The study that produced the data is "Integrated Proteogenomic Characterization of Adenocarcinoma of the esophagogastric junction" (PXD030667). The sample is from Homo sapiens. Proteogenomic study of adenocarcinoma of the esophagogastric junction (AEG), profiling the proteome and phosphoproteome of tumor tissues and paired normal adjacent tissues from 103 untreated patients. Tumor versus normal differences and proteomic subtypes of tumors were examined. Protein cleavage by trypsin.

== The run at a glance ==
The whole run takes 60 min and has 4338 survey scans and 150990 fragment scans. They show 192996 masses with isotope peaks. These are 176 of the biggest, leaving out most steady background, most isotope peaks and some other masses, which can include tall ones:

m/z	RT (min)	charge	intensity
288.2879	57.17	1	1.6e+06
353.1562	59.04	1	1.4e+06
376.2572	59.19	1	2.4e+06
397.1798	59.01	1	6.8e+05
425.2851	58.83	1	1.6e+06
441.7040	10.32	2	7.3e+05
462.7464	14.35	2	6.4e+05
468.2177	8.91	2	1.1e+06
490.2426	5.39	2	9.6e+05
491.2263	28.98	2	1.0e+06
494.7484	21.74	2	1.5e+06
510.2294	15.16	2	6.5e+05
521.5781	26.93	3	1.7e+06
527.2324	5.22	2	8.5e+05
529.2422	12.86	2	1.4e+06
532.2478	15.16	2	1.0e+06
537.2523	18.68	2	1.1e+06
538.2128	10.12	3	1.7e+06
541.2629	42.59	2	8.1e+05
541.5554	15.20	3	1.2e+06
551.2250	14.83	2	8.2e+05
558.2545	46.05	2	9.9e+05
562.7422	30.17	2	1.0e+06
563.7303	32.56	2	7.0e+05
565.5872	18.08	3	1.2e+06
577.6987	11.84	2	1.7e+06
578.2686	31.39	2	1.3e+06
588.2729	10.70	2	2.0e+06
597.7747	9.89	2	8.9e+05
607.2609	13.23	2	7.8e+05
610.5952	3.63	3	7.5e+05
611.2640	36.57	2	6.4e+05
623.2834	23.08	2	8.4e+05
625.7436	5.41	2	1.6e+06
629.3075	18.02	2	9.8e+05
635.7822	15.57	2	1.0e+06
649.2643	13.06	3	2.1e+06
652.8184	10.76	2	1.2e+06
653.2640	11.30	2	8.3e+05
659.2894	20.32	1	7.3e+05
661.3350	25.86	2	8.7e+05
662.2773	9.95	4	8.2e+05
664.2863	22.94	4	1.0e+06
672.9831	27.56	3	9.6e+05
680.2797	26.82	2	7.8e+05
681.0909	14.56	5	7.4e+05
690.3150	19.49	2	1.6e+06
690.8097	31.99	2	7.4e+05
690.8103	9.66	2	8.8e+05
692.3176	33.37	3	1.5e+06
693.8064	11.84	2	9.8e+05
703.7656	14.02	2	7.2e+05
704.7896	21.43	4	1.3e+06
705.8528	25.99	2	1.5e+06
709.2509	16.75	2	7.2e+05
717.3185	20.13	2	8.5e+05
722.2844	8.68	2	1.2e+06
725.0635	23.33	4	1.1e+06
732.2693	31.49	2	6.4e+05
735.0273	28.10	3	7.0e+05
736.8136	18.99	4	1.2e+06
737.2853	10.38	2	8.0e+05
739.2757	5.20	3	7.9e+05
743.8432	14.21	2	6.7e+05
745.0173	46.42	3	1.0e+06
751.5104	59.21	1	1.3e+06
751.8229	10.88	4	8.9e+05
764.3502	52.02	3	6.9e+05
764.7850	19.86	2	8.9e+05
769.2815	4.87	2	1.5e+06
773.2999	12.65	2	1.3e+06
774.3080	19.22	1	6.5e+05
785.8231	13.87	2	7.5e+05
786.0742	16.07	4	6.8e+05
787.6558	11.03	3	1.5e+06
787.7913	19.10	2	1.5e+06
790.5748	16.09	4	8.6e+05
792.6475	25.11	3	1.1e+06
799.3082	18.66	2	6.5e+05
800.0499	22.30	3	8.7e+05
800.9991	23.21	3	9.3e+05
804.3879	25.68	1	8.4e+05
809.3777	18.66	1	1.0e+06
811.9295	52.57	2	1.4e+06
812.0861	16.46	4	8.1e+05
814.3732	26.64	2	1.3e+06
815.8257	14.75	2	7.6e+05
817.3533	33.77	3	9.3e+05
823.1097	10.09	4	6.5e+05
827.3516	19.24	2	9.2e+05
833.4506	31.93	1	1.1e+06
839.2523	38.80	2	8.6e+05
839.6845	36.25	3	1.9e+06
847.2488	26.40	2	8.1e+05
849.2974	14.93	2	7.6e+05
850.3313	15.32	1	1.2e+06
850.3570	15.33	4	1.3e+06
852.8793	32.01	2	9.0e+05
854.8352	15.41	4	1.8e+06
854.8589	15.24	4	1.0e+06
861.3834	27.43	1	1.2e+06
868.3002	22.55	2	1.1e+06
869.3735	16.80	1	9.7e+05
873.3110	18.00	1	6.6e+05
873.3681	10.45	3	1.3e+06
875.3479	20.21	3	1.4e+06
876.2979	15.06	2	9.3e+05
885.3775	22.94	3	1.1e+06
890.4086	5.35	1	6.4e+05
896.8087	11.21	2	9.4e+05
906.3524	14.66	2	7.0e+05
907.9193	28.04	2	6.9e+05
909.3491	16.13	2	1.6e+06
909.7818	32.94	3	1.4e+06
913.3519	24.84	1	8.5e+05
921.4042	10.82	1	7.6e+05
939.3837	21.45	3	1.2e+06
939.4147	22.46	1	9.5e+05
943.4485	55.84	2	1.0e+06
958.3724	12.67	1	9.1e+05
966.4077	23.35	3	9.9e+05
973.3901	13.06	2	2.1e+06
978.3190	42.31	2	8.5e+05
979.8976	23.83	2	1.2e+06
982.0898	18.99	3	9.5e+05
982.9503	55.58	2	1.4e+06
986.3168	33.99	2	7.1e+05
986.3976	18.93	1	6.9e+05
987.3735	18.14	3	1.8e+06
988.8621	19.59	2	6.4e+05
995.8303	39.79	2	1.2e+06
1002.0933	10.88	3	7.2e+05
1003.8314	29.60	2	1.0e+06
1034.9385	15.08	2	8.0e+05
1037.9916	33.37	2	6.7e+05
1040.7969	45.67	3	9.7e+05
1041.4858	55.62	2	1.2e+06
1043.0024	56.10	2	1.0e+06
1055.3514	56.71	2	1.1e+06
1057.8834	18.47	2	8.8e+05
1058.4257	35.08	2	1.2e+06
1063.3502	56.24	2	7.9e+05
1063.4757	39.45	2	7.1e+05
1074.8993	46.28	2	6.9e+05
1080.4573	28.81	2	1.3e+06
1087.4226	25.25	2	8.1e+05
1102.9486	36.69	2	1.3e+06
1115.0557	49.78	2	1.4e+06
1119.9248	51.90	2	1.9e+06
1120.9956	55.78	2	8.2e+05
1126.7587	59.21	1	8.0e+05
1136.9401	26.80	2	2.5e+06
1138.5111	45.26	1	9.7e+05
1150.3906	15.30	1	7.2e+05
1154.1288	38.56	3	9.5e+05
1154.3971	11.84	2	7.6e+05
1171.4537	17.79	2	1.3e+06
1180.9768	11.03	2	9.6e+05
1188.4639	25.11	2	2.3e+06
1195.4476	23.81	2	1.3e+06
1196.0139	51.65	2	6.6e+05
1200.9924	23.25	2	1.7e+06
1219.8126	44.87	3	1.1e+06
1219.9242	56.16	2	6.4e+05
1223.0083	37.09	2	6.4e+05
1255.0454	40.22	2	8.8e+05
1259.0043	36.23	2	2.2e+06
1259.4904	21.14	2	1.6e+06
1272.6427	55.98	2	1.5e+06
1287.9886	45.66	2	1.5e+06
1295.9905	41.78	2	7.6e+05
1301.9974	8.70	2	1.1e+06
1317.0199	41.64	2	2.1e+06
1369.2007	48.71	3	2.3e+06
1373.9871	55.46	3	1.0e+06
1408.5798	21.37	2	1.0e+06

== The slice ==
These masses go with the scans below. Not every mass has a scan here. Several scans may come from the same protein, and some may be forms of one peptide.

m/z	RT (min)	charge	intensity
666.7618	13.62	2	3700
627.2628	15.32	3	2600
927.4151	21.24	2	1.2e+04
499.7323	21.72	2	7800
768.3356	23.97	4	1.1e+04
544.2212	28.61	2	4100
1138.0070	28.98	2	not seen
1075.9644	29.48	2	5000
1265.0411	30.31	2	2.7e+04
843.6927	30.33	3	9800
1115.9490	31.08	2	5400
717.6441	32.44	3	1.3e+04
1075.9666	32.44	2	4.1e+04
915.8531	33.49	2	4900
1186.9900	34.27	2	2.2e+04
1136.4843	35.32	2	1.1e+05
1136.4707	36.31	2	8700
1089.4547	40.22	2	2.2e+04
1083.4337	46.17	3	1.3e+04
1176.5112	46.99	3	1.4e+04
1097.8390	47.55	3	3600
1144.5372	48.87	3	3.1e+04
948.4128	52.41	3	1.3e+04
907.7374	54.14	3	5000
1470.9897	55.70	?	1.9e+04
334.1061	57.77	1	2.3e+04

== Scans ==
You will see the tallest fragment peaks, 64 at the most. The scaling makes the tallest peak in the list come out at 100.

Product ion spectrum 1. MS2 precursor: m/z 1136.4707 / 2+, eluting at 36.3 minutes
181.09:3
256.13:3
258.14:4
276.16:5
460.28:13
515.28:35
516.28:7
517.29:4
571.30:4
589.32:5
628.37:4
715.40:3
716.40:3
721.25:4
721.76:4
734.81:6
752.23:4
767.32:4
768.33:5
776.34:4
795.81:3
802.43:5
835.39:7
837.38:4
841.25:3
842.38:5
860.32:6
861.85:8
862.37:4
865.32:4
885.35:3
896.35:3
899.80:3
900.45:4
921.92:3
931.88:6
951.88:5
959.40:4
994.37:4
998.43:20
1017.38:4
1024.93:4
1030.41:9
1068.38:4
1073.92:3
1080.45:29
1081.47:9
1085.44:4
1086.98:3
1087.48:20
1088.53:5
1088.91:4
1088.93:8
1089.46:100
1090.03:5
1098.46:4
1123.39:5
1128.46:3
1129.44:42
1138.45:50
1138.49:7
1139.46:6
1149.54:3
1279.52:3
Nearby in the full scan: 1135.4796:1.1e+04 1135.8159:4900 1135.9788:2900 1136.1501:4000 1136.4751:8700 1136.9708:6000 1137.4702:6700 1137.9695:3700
Possible peptides: {"S(ph)ASSHSDIEEMTDSSLPSSPK": 0.80, "SASSHS(ph)DIEEMTDSSLPSSPK": 0.05}
Source protein: Neuron navigator 2 (NAV2, Q8IVL1)
Annotated peaks, taking the likeliest candidate: 515.28 = y(5), 1087.48 = prec-H3PO4++, 802.43 = y(8), 1123.39 = b(10), 752.23 = b(7), 767.32 = b(8)-H3PO4, 994.37 = b(9), 628.37 = y(6), 865.32 = b(8), 1149.54 = y(11), 715.40 = y(7), 921.92 = y(17)-NH3++

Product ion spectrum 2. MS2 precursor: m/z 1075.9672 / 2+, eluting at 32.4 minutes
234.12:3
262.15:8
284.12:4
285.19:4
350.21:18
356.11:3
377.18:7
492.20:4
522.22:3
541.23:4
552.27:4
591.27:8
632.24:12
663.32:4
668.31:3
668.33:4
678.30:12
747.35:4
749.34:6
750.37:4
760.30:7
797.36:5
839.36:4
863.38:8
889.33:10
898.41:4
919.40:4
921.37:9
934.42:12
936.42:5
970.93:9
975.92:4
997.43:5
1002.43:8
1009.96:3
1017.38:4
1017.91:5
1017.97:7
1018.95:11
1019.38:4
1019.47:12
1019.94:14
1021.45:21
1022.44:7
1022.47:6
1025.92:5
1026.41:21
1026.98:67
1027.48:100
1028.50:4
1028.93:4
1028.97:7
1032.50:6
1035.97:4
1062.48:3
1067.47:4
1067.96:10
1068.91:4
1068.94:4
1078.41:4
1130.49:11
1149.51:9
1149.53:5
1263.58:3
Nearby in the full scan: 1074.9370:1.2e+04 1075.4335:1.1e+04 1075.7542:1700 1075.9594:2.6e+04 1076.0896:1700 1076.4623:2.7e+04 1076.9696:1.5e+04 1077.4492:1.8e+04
Possible peptides: {"IHVS(ph)DQELQSANASVDDSR": 0.99}
Source protein: Ubiquitin-like modifier-activating enzyme 1 (UBA1, P22314)
Annotated peaks: 1027.48 = prec-H3PO4++ isotope, 1026.98 = prec-H3PO4++, 1021.45 = y(10), 350.21 = b(3), 678.30 = y(6), 632.24 = b(5), 934.42 = y(9), 1130.49 = b(9), 889.33 = b(7), 1149.51 = y(11), 1002.43 = b(8), 591.27 = y(5), 262.15 = y(2), 863.38 = y(8), 760.30 = b(6), 377.18 = y(3), 749.34 = y(7), 1032.50 = b(9)-H3PO4, 492.20 = y(4), 1067.47 = prec-NH3++

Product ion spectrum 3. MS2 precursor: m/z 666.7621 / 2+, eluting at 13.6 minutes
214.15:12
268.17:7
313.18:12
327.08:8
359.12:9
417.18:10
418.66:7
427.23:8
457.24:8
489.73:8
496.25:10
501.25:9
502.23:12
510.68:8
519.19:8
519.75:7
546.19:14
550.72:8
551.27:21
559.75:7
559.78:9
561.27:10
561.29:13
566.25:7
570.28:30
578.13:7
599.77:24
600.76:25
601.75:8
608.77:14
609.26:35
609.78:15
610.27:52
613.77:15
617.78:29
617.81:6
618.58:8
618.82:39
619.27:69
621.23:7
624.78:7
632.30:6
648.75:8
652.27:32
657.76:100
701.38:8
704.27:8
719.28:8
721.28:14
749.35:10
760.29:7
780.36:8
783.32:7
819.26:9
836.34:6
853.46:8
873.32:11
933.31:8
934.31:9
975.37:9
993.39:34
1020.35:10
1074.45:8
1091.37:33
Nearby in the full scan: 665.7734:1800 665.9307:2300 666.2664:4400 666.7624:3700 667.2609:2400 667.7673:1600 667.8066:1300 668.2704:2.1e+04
Possible peptides: {"QIASNS(ph)PGSS(ph)PK": 0.75, "QIASNS(ph)PGS(ph)SPK": 0.20}
Source protein: Protein TANC1 (TANC1, Q9C0D5)
Annotated peaks, taking the likeliest candidate: 657.76 = prec-H2O++, 993.39 = y(10)-H3PO4, 1091.37 = y(10), 652.27 = y(6), 617.78 = prec-H3PO4++, 546.19 = y(10)++, 721.28 = y(7)-H3PO4, 214.15 = a(2), 313.18 = b(3), 496.25 = b(5)-H2O, 1020.35 = y(9), 819.26 = y(7), 934.31 = y(8) isotope, 510.68 = y(9)++, 933.31 = y(8), 457.24 = y(5)-H3PO4

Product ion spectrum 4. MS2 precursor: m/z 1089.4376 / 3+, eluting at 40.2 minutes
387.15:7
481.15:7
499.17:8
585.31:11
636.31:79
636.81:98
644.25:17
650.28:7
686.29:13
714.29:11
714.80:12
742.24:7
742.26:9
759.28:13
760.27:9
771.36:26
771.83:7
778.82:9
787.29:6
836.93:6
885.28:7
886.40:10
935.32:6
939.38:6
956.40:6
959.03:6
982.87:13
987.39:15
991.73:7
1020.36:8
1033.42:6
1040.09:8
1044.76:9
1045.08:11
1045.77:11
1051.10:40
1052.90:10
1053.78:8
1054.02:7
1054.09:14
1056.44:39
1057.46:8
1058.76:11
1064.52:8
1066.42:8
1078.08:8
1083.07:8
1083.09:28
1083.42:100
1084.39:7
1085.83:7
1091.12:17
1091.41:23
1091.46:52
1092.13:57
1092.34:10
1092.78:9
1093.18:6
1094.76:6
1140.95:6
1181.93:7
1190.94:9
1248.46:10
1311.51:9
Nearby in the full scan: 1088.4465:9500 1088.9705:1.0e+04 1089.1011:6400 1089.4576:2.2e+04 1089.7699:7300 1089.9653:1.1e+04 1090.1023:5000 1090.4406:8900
Possible peptides: {"QEEEQDLDGEKGPSS(ph)EGPEEEDGEGFSFK selected as M+1": 0.50, "QEEEQDLDGEKGPS(ph)SEGPEEEDGEGFSFK selected as M+1": 0.35}
Source protein: Matrix-remodeling-associated protein 7 (MXRA7, P84157)
Annotated peaks, taking the likeliest candidate: 1083.42 = prec-NH3+++, 1056.44 = prec-H3PO4+++, 1083.09 = prec-H2O+++, 771.36 = y(7), 644.25 = b(5), 987.39 = b(8), 982.87 = y(18)++, 759.28 = b(6), 714.29 = y(13)++, 585.31 = y(5), 886.40 = y(8), 1052.90 = b(19)-NH3++, 742.26 = b(6)-NH3, 778.82 = y(14)++, 1311.51 = y(24)++, 499.17 = b(4)-NH3, 771.83 = b(14)++, 387.15 = b(3), 1181.93 = b(21)-NH3++

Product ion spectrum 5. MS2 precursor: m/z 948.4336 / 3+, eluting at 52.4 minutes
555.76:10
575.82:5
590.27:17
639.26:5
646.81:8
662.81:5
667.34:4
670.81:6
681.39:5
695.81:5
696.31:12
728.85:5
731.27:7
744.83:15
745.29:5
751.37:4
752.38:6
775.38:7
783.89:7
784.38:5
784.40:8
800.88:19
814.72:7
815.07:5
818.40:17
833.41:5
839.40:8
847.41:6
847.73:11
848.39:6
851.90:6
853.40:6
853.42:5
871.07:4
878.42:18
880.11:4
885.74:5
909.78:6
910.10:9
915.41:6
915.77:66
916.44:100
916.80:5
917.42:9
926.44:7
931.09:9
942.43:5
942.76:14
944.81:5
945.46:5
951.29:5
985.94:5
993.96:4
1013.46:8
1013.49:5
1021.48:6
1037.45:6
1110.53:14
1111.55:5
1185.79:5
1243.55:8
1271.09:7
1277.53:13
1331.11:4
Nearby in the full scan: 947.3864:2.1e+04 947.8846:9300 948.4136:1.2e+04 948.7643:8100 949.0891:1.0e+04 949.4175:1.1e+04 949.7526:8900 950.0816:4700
Possible peptides: {"TSDPTQDLHFTPLLS(ph)PSSSTSASSTAK": 0.90}
Source protein: Protein TANC1 (TANC1, Q9C0D5)
Annotated peaks: 916.44 = y(18)-NH3++, 915.77 = prec-H3PO4+++, 800.88 = y(16)++, 818.40 = b(15)-H3PO4++, 590.27 = y(13)-H3PO4++, 1110.53 = y(12), 942.76 = prec-NH3+++, 1277.53 = y(13), 555.76 = y(12)++, 784.40 = b(14)++ isotope, 1243.55 = b(11), 1013.46 = y(11), 646.81 = y(14)-H3PO4++, 839.40 = y(9), 783.89 = b(14)++, 775.38 = b(14)-NH3++, 926.44 = y(10), 1037.45 = b(19)-H2O++, 752.38 = y(8), 670.81 = b(12)++, 942.43 = prec-H2O+++, 639.26 = y(13)++, 885.74 = y(25)+++, 745.29 = b(7), 695.81 = y(14)++, 993.96 = b(18)-H2O++

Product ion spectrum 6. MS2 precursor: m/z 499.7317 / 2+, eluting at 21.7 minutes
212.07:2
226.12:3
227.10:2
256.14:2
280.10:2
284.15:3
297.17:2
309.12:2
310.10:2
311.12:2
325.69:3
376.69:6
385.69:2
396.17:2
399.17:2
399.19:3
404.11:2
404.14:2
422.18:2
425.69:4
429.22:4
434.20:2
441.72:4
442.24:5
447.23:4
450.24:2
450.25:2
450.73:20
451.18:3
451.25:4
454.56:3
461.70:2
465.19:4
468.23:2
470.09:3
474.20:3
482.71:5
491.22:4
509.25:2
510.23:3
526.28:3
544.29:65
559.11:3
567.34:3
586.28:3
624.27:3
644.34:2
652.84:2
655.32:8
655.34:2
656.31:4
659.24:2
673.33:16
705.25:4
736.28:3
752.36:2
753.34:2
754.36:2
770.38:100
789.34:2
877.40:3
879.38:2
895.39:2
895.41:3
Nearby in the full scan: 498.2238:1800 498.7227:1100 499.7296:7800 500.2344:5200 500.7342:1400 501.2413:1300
Possible peptides: {"NNPEPWNK": 0.85}
Source protein: Cytochrome c oxidase subunit NDUFA4 (NDUFA4, O00483)
Annotated peaks: 770.38 = y(6), 544.29 = y(4), 673.33 = y(5), 655.32 = y(5)-H2O, 376.69 = y(6)-H2O++, 429.22 = y(3)-H2O, 491.22 = prec-NH3++, 447.23 = y(3), 624.27 = PEPWN internal, 526.28 = y(4)-H2O, 510.23 = PEPW internal, 212.07 = b(2)-NH3, 752.36 = y(6)-H2O, 385.69 = y(6)++, 227.10 = PE internal, 434.20 = y(7)-NH3++

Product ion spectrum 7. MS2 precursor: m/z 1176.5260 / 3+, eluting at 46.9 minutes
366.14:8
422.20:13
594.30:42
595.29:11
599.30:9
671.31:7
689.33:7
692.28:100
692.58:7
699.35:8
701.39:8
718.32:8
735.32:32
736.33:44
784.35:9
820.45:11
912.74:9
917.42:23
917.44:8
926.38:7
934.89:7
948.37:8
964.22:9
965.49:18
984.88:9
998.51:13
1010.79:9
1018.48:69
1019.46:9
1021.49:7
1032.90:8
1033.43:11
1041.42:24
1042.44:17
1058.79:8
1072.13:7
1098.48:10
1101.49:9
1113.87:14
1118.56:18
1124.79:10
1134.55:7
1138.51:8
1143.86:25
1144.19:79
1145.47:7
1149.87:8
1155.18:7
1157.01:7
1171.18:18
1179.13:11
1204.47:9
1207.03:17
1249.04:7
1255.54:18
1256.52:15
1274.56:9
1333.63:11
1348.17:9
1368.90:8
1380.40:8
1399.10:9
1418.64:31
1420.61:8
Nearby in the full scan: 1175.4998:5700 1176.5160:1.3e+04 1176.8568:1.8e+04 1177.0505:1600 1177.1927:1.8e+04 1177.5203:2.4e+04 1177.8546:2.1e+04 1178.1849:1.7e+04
Possible peptides: {"RVS(ph)GPDPKPGS(ph)NC(cam)SPAQSVLSEVPSVPTN(deam)GM(ox)AK": 0.90}
Source protein: Ubiquitin-like modifier-activating enzyme 1 (UBA1, P22314)
Annotated peaks: 692.28 = b(6), 1018.48 = y(10), 594.30 = b(6)-H3PO4, 735.32 = y(7), 1418.64 = y(27)++, 1143.86 = prec-H3PO4+++, 1041.42 = b(19)++, 917.42 = b(8), 1255.54 = b(23)++, 422.20 = y(4), 1333.63 = y(13), 948.37 = b(17)++, 1032.90 = b(19)-NH3++, 718.32 = y(7)-NH3, 1157.01 = b(22)-H3PO4++, 1155.18 = prec-CH4SO+++, 1249.04 = y(24)-NH3++

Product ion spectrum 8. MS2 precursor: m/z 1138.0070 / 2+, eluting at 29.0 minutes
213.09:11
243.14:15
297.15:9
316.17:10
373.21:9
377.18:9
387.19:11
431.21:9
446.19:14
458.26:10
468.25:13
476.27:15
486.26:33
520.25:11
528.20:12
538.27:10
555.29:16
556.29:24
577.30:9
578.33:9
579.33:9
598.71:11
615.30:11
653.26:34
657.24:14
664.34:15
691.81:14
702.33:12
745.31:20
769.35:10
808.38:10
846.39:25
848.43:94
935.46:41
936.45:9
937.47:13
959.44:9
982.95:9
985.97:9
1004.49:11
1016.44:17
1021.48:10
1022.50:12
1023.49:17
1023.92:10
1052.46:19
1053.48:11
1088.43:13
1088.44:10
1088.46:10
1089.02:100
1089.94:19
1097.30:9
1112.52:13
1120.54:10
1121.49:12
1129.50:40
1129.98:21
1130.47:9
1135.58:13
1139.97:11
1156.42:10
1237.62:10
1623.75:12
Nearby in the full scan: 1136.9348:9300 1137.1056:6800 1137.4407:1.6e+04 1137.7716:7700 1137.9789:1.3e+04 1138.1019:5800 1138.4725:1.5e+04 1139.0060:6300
Possible peptides: {"TAANKS(ph)PC(cam)ETISSPSSTLESK": 0.98}
Source protein: Protein TANC1 (TANC1, Q9C0D5)
Annotated peaks: 1089.02 = prec-H3PO4++, 848.43 = y(8), 935.46 = y(9), 1129.50 = prec-NH3++, 653.26 = b(6), 486.26 = b(5), 846.39 = y(16)-H3PO4++, 1016.44 = y(18)++, 555.29 = b(6)-H3PO4, 664.34 = y(6), 243.14 = NK internal, 476.27 = y(4), 468.25 = b(5)-H2O, 1135.58 = y(11), 1022.50 = y(10), 615.30 = PSSTLE internal, 1004.49 = y(10)-H2O, 458.26 = y(4)-H2O, 431.21 = ETIS internal, 959.44 = y(17)++

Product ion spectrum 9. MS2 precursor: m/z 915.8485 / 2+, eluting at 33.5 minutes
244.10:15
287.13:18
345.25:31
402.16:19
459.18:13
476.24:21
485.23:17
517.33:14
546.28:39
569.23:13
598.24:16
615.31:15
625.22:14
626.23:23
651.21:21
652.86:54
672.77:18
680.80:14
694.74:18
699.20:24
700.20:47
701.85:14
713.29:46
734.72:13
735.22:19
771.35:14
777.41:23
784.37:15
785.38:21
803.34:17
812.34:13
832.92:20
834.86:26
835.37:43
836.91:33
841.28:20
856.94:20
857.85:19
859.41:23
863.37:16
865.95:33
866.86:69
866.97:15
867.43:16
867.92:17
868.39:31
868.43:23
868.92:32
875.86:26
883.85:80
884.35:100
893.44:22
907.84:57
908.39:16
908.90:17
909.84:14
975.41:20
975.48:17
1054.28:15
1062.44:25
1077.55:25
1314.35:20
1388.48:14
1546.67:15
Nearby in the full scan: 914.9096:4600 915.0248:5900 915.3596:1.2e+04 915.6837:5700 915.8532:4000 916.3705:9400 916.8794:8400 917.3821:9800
Possible peptides: {"(ac)-SDQDHS(ph)M(ox)DEMTAVVK": 0.90}
Source protein: Transcription factor Sp1 (SP1, P08047)
Annotated peaks: 884.35 = prec-CH4SO++ isotope, 883.85 = prec-CH4SO++, 866.86 = prec-H3PO4++, 345.25 = y(3), 699.20 = b(11)-H2O++, 777.41 = y(7), 841.28 = b(7)-H3PO4, 1314.35 = b(10), 735.22 = b(12)-NH3++, 694.74 = b(12)-H3PO4++, 975.48 = y(9)-CH4SO, 1054.28 = b(8), 517.33 = y(5), 680.80 = y(12)-H3PO4++, 625.22 = b(5), 1388.48 = b(12)-H3PO4, 734.72 = b(12)-H2O++

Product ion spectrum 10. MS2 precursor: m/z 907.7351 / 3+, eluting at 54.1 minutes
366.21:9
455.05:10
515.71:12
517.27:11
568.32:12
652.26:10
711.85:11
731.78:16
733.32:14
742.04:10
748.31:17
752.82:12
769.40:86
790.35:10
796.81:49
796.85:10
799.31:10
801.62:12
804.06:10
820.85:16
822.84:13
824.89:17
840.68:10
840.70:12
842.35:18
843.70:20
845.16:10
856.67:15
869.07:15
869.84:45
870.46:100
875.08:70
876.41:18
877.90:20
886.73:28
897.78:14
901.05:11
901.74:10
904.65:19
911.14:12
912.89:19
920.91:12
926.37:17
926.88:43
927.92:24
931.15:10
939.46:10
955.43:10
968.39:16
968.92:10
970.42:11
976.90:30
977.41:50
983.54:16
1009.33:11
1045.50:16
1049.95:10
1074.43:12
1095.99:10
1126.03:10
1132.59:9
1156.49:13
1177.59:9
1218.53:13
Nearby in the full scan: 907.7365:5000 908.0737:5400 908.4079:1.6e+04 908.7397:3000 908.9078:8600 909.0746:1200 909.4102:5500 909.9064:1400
Possible peptides: {"M(ox)VGS(ph)YGPRPEEYEFLTPVEEAPK": 0.70}
Source protein: Rho GDP-dissociation inhibitor 2 (ARHGDIB, P52566), if the peptide is right
Annotated peaks: 870.46 = y(8), 769.40 = y(7), 875.08 = prec-H3PO4+++, 977.41 = b(9)-CH4SO, 869.84 = b(14)++, 976.90 = b(16)++, 927.92 = b(16)-H3PO4++, 926.37 = b(15)++, 820.85 = b(14)-H3PO4++, 968.39 = b(16)-NH3++, 731.78 = b(12)++, 983.54 = y(9), 711.85 = y(12)++, 901.74 = prec-H2O+++, 1126.03 = y(19)++

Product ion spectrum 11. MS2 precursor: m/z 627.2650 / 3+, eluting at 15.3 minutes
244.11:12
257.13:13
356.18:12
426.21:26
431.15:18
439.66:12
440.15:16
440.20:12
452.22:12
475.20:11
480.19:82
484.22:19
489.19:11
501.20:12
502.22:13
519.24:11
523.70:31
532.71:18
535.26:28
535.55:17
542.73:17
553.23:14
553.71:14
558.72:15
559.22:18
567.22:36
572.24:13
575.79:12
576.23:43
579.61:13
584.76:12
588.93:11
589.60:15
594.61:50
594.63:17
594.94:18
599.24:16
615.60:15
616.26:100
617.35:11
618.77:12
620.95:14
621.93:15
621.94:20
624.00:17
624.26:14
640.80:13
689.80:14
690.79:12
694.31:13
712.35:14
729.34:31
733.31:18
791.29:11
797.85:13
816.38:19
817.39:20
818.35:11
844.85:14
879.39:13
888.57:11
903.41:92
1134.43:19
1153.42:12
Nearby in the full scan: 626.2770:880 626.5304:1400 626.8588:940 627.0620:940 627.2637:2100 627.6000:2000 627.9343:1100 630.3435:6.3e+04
Possible peptides: {"RQHS(ph)SDSVSSINSATSH": 0.55, "RQHSS(ph)DSVSSINSATSH": 0.35, "RQHSSDS(ph)VSSINSATSH": 0.05}
Source protein: Neuron navigator 2 (NAV2, Q8IVL1)
Annotated peaks, taking the likeliest candidate: 616.26 = y(6), 903.41 = y(9), 480.19 = b(8)-H2O++, 594.61 = prec-H3PO4+++, 576.23 = b(10)++, 567.22 = b(10)-H2O++, 729.34 = y(7), 523.70 = b(9)-H2O++, 817.39 = y(8) isotope, 816.38 = y(8), 1134.43 = b(10)-NH3, 484.22 = y(5)-H2O, 733.31 = b(13)++, 431.15 = b(7)-NH3++, 532.71 = b(9)++, 599.24 = y(6)-NH3, 624.26 = b(11)-NH3++, 689.80 = b(12)++, 640.80 = b(12)-H3PO4++, 879.39 = b(8)-H3PO4, 502.22 = y(5), 439.66 = b(7)++, 440.20 = b(8)-H3PO4++, 356.18 = y(7)-H2O++, 489.19 = b(8)++, 791.29 = b(6)

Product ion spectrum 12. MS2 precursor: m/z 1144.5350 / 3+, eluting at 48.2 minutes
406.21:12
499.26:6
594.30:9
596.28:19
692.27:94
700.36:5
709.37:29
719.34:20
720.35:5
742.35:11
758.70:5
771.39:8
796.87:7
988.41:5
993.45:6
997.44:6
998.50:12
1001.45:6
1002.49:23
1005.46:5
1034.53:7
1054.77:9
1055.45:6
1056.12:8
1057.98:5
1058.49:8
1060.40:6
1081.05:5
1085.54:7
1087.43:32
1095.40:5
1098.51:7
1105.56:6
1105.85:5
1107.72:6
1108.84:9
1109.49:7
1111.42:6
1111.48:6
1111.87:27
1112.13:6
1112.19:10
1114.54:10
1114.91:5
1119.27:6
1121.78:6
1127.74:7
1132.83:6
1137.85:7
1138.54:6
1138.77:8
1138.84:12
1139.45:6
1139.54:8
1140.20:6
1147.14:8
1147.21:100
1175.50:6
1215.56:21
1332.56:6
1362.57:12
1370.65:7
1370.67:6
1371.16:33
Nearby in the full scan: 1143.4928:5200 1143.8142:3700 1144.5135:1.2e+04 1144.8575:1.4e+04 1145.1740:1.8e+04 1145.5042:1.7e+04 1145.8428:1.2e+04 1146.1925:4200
Possible peptides: {"RVSGPDPKPGSNC(cam)SPAQS(ph)VLSEVPSVPTN(deam)GMAK": 0.60}
Source protein: Ubiquitin-like modifier-activating enzyme 1 (UBA1, P22314), if the peptide is right
Annotated peaks: 709.37 = b(7), 1111.87 = prec-H3PO4+++, 1002.49 = y(10), 1215.56 = b(23)++, 719.34 = y(7), 406.21 = y(4), 594.30 = b(6)-H2O, 1001.45 = b(19)++, 1138.54 = prec-H2O+++

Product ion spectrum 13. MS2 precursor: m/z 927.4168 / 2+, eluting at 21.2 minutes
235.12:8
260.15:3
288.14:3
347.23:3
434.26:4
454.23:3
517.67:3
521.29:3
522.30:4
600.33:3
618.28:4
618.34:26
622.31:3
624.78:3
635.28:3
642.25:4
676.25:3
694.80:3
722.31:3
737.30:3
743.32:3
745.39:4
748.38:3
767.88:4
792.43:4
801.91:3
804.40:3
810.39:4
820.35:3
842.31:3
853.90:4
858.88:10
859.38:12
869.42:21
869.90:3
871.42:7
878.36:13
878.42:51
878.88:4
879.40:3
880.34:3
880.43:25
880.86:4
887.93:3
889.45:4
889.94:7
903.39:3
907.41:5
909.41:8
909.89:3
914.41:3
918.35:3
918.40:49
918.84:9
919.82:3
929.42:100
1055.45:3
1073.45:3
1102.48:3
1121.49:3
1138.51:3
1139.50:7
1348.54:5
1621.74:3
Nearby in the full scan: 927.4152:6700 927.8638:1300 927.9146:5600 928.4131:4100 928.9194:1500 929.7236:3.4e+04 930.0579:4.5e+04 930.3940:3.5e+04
Possible peptides: {"HPASLTSSGSSGS(ph)PSSSIK": 0.55, "HPASLTSSGS(ph)SGSPSSSIK": 0.15, "HPASLTSSGSS(ph)GSPSSSIK": 0.10}
Source protein: Protein TANC1 (TANC1, Q9C0D5), if the peptide is right
Annotated peaks, taking the likeliest candidate: 878.42 = prec-H3PO4++, 918.40 = prec-H2O++, 618.34 = y(6), 859.38 = y(18)++ isotope, 858.88 = y(18)++, 235.12 = b(2), 1348.54 = y(14), 907.41 = b(10)-H2O, 434.26 = y(4), 618.28 = b(14)-H3PO4++, 347.23 = y(3), 600.33 = y(6)-H2O, 521.29 = y(5), 1073.45 = y(11), 1138.51 = b(13)-H3PO4, 722.31 = y(15)-H2O++, 1055.45 = y(11)-H2O, 288.14 = b(3)-H2O

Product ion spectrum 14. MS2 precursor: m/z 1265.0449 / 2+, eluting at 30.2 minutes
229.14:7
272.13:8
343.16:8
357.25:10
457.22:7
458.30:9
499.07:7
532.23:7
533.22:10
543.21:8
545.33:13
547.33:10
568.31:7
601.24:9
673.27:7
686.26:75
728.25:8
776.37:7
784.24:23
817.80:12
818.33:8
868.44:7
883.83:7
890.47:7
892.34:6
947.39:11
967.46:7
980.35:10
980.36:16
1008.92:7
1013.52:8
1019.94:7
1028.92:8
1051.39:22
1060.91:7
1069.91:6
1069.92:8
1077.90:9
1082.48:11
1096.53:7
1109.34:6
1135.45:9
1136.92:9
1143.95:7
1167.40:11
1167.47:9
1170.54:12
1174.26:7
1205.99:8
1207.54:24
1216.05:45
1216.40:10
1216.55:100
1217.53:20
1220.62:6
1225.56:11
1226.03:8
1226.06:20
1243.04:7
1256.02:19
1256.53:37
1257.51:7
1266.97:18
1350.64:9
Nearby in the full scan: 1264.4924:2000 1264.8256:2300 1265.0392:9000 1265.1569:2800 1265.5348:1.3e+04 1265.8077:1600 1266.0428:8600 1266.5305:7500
Possible peptides: {"RADNC(cam)S(ph)PVAEEETTGSAESTLPK": 0.90}
Source protein: Protein TANC1 (TANC1, Q9C0D5)
Annotated peaks: 1216.55 = prec-H3PO4++ isotope, 686.26 = b(6)-H3PO4, 1216.05 = prec-H3PO4++, 1256.53 = prec-NH3++, 784.24 = b(6), 1051.39 = b(9), 1256.02 = prec-H2O++, 980.36 = b(8), 545.33 = y(5), 1082.48 = b(10)-H3PO4, 357.25 = y(3), 458.30 = y(4), 883.83 = b(16)-H2O++, 457.22 = b(4), 1220.62 = y(12)

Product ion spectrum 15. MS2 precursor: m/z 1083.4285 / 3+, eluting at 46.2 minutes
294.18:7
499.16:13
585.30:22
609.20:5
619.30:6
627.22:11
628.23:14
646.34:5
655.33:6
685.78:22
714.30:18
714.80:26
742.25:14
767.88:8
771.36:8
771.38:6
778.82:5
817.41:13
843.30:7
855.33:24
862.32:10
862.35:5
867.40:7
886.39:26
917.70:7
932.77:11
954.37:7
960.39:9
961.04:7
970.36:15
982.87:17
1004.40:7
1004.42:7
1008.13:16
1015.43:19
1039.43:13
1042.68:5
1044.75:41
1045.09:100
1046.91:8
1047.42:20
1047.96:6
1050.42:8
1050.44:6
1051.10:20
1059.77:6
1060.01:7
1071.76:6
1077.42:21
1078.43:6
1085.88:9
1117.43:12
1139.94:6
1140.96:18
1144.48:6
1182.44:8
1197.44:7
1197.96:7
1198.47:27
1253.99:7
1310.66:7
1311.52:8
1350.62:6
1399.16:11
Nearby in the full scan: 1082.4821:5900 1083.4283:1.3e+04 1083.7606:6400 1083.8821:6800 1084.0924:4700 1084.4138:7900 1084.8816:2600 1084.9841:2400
Possible peptides: {"(pyro)-QEEEQDLDGEKGPS(ph)SEGPEEEDGEGFSFK": 0.50, "(pyro)-QEEEQDLDGEKGPSS(ph)EGPEEEDGEGFSFK": 0.50}
Source protein: Matrix-remodeling-associated protein 7 (MXRA7, P84157)
Annotated peaks, taking the likeliest candidate: 886.39 = y(8), 855.33 = b(7), 585.30 = y(5), 685.78 = y(12)++, 1077.42 = prec-H2O+++, 1047.42 = y(19)++ isotope, 1015.43 = y(9), 714.30 = y(13)++, 982.87 = y(18)++, 970.36 = b(8), 742.25 = b(6), 499.16 = b(4), 1117.43 = b(20)++, 627.22 = b(5), 1046.91 = y(19)++, 1311.52 = y(24)++, 1197.44 = y(22)++, 954.37 = y(17)++, 294.18 = y(2), 1253.99 = y(23)++, 1144.48 = y(10), 1139.94 = y(21)++, 771.38 = y(7), 609.20 = b(5)-H2O, 778.82 = y(14)++, 862.35 = b(16)-H3PO4++

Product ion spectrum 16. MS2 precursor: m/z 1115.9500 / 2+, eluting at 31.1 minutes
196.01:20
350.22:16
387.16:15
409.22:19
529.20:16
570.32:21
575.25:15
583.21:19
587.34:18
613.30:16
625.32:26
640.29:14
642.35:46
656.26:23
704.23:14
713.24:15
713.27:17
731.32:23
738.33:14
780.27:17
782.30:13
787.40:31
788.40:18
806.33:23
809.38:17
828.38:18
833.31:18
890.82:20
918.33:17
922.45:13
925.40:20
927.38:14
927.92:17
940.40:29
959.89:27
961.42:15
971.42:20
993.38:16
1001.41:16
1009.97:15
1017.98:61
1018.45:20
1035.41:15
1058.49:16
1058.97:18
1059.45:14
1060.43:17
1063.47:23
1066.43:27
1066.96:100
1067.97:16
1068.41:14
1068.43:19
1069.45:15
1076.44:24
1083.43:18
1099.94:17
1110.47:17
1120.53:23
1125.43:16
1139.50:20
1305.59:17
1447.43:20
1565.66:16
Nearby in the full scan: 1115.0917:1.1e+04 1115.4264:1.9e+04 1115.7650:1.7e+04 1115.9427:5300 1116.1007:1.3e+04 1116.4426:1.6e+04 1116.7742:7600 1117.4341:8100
Possible peptides: {"IHVSDQELQS(ph)ANAS(ph)VDDSR": 0.55, "IHVSDQELQS(ph)ANASVDDS(ph)R": 0.30, "IHVSDQELQSANAS(ph)VDDS(ph)R": 0.05}
Source protein: Ubiquitin-like modifier-activating enzyme 1 (UBA1, P22314)
Annotated peaks, taking the likeliest candidate: 1066.96 = prec-H3PO4++, 731.32 = y(7)-H3PO4, 1083.43 = y(10)-H3PO4, 809.38 = b(7), 350.22 = b(3), 922.45 = b(8)

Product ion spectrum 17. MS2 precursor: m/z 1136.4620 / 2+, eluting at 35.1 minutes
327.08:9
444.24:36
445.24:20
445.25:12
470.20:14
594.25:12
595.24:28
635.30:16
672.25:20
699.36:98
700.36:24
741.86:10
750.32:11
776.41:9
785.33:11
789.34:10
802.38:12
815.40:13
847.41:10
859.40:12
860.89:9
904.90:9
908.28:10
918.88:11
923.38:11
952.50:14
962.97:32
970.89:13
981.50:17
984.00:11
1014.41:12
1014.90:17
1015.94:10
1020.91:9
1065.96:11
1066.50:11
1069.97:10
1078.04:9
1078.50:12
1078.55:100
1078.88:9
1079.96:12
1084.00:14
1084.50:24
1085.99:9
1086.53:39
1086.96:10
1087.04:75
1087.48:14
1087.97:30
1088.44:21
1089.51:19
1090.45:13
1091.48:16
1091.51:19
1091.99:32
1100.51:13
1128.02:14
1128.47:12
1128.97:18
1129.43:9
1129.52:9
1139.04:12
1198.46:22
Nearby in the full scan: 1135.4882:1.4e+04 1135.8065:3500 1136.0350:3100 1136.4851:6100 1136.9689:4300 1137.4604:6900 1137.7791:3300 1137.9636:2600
Possible peptides: {"SASSHSDIEEMTDSSLPSS(ph)PK": 0.40, "SASSHSDIEEMTDSSLPS(ph)SPK": 0.20, "SASSHSDIEEMTDS(ph)SLPSSPK": 0.10, "SASSHSDIEEMTDSS(ph)LPSSPK": 0.10}
Source protein: Neuron navigator 2 (NAV2, Q8IVL1), if the peptide is right
Annotated peaks, taking the likeliest candidate: 595.24 = y(5), 672.25 = b(7), 1014.90 = b(19)++, 470.20 = b(5), 1087.48 = prec-H3PO4++, 1014.41 = b(20)-H3PO4++, 785.33 = b(8)

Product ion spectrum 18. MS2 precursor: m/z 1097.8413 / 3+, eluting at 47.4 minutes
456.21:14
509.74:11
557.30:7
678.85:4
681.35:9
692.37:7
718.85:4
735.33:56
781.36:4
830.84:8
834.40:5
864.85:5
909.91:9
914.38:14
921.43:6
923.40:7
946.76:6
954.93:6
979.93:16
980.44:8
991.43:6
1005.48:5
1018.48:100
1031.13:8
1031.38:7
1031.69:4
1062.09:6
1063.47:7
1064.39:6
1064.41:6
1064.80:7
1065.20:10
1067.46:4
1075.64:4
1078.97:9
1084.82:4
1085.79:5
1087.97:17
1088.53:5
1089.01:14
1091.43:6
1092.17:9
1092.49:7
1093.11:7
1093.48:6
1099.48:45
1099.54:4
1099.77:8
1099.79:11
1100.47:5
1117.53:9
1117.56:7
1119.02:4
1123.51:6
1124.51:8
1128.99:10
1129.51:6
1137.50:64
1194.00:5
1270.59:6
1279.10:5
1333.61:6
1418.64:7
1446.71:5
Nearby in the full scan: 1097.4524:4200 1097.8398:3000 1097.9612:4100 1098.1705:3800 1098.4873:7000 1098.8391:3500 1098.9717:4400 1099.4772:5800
Possible peptides: no confident match

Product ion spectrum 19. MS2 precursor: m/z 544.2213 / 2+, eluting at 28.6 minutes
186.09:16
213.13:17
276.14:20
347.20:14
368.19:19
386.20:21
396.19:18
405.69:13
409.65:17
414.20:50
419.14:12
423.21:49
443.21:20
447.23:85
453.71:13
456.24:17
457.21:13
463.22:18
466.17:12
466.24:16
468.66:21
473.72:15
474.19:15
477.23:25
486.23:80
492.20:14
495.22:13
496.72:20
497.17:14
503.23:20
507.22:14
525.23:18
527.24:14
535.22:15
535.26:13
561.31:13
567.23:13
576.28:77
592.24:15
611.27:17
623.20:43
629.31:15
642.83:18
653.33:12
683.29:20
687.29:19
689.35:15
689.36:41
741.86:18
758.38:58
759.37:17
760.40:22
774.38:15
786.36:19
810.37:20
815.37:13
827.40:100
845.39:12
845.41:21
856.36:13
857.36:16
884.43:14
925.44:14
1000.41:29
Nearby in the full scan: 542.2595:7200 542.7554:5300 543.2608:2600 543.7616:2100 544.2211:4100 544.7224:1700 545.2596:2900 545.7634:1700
Possible peptides: {"SGSS(ph)LEWNK": 0.95}
Source protein: Protein TANC1 (TANC1, Q9C0D5)
Annotated peaks: 447.23 = y(3), 576.28 = y(4), 758.38 = y(6)-H3PO4, 414.20 = b(5)-H3PO4, 423.21 = y(7)-H3PO4++, 623.20 = b(6)-H2O, 689.36 = y(5), 1000.41 = y(8), 845.41 = y(7)-H3PO4, 535.22 = prec-H2O++, 492.20 = y(8)-NH3++, 856.36 = y(6)

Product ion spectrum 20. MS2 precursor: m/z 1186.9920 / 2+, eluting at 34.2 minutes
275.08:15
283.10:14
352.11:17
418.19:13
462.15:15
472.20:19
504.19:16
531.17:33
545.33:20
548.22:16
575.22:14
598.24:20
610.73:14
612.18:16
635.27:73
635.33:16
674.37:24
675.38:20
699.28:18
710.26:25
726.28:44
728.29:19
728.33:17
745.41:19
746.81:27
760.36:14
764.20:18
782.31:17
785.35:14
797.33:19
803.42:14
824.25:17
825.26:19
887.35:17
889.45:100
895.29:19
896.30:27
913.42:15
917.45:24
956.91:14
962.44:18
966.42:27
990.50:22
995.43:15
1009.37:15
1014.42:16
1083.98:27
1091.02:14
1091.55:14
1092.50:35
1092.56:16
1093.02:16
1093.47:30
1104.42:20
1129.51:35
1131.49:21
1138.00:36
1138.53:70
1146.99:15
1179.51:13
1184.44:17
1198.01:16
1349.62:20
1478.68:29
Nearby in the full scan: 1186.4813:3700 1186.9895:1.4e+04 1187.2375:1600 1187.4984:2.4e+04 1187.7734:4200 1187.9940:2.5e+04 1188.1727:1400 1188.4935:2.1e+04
Against scan 14, this peptide measures about 156.11 Da lighter. Recurring here: scan 14's y(5). Shifted by that mass: that scan's b(8) to 824.25 (b(7) here), b(9) to 895.29 (b(8) here).
Possible peptides: {"ADNC(cam)S(ph)PVAEEETTGSAESTLPK": 0.90}
Source protein: Protein TANC1 (TANC1, Q9C0D5)
Annotated peaks: 889.45 = y(9), 726.28 = b(7)-H3PO4, 1138.00 = prec-H3PO4++, 1478.68 = y(14), 674.37 = y(6), 990.50 = y(10), 545.33 = y(5), 1349.62 = y(13), 797.33 = b(8)-H3PO4, 895.29 = b(8), 745.41 = y(7), 1184.44 = b(11)-H3PO4, 824.25 = b(7), 1092.56 = y(11) isotope, 956.91 = y(18)++, 1091.55 = y(11), 283.10 = b(3)-H2O

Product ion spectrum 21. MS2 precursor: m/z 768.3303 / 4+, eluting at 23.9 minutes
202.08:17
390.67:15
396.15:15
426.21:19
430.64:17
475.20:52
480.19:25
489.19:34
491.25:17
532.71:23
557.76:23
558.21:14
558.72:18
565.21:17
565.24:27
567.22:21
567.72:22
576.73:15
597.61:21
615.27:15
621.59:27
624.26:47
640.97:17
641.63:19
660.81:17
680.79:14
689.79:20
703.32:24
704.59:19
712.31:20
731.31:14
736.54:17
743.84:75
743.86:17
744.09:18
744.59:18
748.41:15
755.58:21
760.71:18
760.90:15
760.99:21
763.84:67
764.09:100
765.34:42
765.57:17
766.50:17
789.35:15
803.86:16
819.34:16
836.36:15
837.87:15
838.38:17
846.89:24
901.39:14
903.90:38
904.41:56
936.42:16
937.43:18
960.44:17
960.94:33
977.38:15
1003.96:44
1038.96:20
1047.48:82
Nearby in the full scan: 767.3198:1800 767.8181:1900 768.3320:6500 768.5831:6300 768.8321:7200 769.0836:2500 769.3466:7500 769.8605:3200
Possible peptides: {"RQHS(ph)SDSVSSINSATSHSSVGSNIESDSK": 0.50, "RQHSS(ph)DSVSSINSATSHSSVGSNIESDSK": 0.30, "RQHSSDS(ph)VSSINSATSHSSVGSNIESDSK": 0.05}
Source protein: Neuron navigator 2 (NAV2, Q8IVL1)
Annotated peaks, taking the likeliest candidate: 764.09 = prec-NH3++++, 1047.48 = y(21)++, 743.84 = prec-H3PO4++++, 763.84 = prec-H2O++++, 624.26 = b(11)-NH3++, 1003.96 = y(20)++, 903.90 = y(18)++, 489.19 = b(8)++, 960.94 = y(19)++ isotope, 565.24 = y(5), 480.19 = b(8)-H2O++, 846.89 = y(17)++, 532.71 = b(9)++, 567.72 = b(10)-H2O++ isotope, 567.22 = b(10)-H2O++, 712.31 = b(20)+++, 689.79 = b(12)++, 1038.96 = y(21)-NH3++, 937.43 = y(9) isotope, 744.09 = prec-H3PO4++++ isotope, 491.25 = b(4)-H3PO4, 202.08 = NS internal, 838.38 = y(17)-NH3++, 960.44 = y(19)++, 819.34 = b(15)++, 936.42 = y(9), 396.15 = b(6)++, 977.38 = b(8), 390.67 = b(7)-H3PO4++, 837.87 = y(17)-H2O++, 731.31 = b(21)+++, 680.79 = b(12)-H2O++

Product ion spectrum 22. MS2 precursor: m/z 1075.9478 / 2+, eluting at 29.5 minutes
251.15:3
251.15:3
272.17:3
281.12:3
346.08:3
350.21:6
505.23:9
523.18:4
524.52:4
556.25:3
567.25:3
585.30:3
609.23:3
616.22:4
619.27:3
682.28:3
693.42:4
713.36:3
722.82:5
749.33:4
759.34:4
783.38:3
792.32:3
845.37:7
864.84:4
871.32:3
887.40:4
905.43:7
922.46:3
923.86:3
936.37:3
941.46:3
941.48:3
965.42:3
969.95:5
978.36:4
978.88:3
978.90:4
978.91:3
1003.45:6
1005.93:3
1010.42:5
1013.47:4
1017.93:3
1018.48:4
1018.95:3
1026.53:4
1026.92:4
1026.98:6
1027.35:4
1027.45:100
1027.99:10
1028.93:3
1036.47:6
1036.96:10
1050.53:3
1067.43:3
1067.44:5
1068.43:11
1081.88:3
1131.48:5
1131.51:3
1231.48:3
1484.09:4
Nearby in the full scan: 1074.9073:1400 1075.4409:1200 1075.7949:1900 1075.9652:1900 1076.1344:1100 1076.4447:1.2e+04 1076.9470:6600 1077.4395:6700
Possible peptides: {"IHVSDQELQSANAS(ph)VDDSR": 0.30, "IHVSDQELQSANASVDDS(ph)R": 0.30, "IHVSDQELQS(ph)ANASVDDSR": 0.25}
Source protein: Ubiquitin-like modifier-activating enzyme 1 (UBA1, P22314)
Annotated peaks, taking the likeliest candidate: 845.37 = y(8)-H3PO4, 905.43 = b(8)-NH3, 1026.98 = prec-H3PO4++, 350.21 = b(3), 1003.45 = y(10)-H3PO4, 1067.44 = prec-NH3++, 1010.42 = y(18)-H2O++, 922.46 = b(8), 1050.53 = b(9), 251.15 = b(2), 1131.51 = y(11)-H3PO4

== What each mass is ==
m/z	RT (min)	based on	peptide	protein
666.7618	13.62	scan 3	QIASNS(ph)PGSS(ph)PK (site uncertain)	TANC1
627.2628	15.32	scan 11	RQHS(ph)SDSVSSINSATSH (site uncertain)	NAV2
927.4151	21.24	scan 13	HPASLTSSGSSGS(ph)PSSSIK (uncertain)	TANC1, if the peptide is right
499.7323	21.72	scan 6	NNPEPWNK	NDUFA4
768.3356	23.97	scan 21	RQHS(ph)SDSVSSINSATSHSSVGSNIESDSK (site uncertain)	NAV2
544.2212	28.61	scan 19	SGSS(ph)LEWNK	TANC1
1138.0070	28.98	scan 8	TAANKS(ph)PC(cam)ETISSPSSTLESK	TANC1
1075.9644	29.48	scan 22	IHVSDQELQSANAS(ph)VDDSR (site uncertain)	UBA1
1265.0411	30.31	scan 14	RADNC(cam)S(ph)PVAEEETTGSAESTLPK	TANC1
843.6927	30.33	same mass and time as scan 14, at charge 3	RADNC(cam)S(ph)PVAEEETTGSAESTLPK	TANC1
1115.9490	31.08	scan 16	IHVSDQELQS(ph)ANAS(ph)VDDSR (site uncertain)	UBA1
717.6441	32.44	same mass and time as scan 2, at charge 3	IHVS(ph)DQELQSANASVDDSR	UBA1
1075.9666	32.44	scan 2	IHVS(ph)DQELQSANASVDDSR	UBA1
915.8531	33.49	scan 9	(ac)-SDQDHS(ph)M(ox)DEMTAVVK	SP1
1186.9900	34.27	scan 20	ADNC(cam)S(ph)PVAEEETTGSAESTLPK	TANC1
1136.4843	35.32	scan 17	SASSHSDIEEMTDSSLPSS(ph)PK (only a guess)	NAV2, if the peptide is right
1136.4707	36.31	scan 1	S(ph)ASSHSDIEEMTDSSLPSSPK (site uncertain)	NAV2
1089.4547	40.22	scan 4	QEEEQDLDGEKGPSS(ph)EGPEEEDGEGFSFK selected as M+1 (site uncertain)	MXRA7
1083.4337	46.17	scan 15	(pyro)-QEEEQDLDGEKGPS(ph)SEGPEEEDGEGFSFK (site uncertain)	MXRA7
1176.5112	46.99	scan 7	RVS(ph)GPDPKPGS(ph)NC(cam)SPAQSVLSEVPSVPTN(deam)GM(ox)AK	UBA1
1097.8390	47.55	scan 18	not assigned	-
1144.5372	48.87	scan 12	RVSGPDPKPGSNC(cam)SPAQS(ph)VLSEVPSVPTN(deam)GMAK (uncertain)	UBA1, if the peptide is right
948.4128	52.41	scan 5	TSDPTQDLHFTPLLS(ph)PSSSTSASSTAK	TANC1
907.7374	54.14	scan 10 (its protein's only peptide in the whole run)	M(ox)VGS(ph)YGPRPEEYEFLTPVEEAPK (uncertain)	ARHGDIB, if the peptide is right (rests on one peptide)
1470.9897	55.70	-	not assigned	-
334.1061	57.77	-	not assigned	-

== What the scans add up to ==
- Scans 1, 11 and 21: 3 peptides of Neuron navigator 2 (NAV2, Q8IVL1). These scans cover residues 1796-1824 and 1851-1871 of its 2488 residues. Scan 17 may belong here too.
- Scans 2, 7, 16 and 22: 2 peptides of Ubiquitin-like modifier-activating enzyme 1 (UBA1, P22314). These scans cover residues 11-43 and 807-825 of its 1058 residues. Scan 12 may belong here too.
- Scans 3, 5, 8, 14, 19 and 20: 6 peptides of Protein TANC1 (TANC1, Q9C0D5). These scans cover residues 202-222, 240-248, 265-287 and 439-477 of its 1861 residues. Scan 13 may belong here too.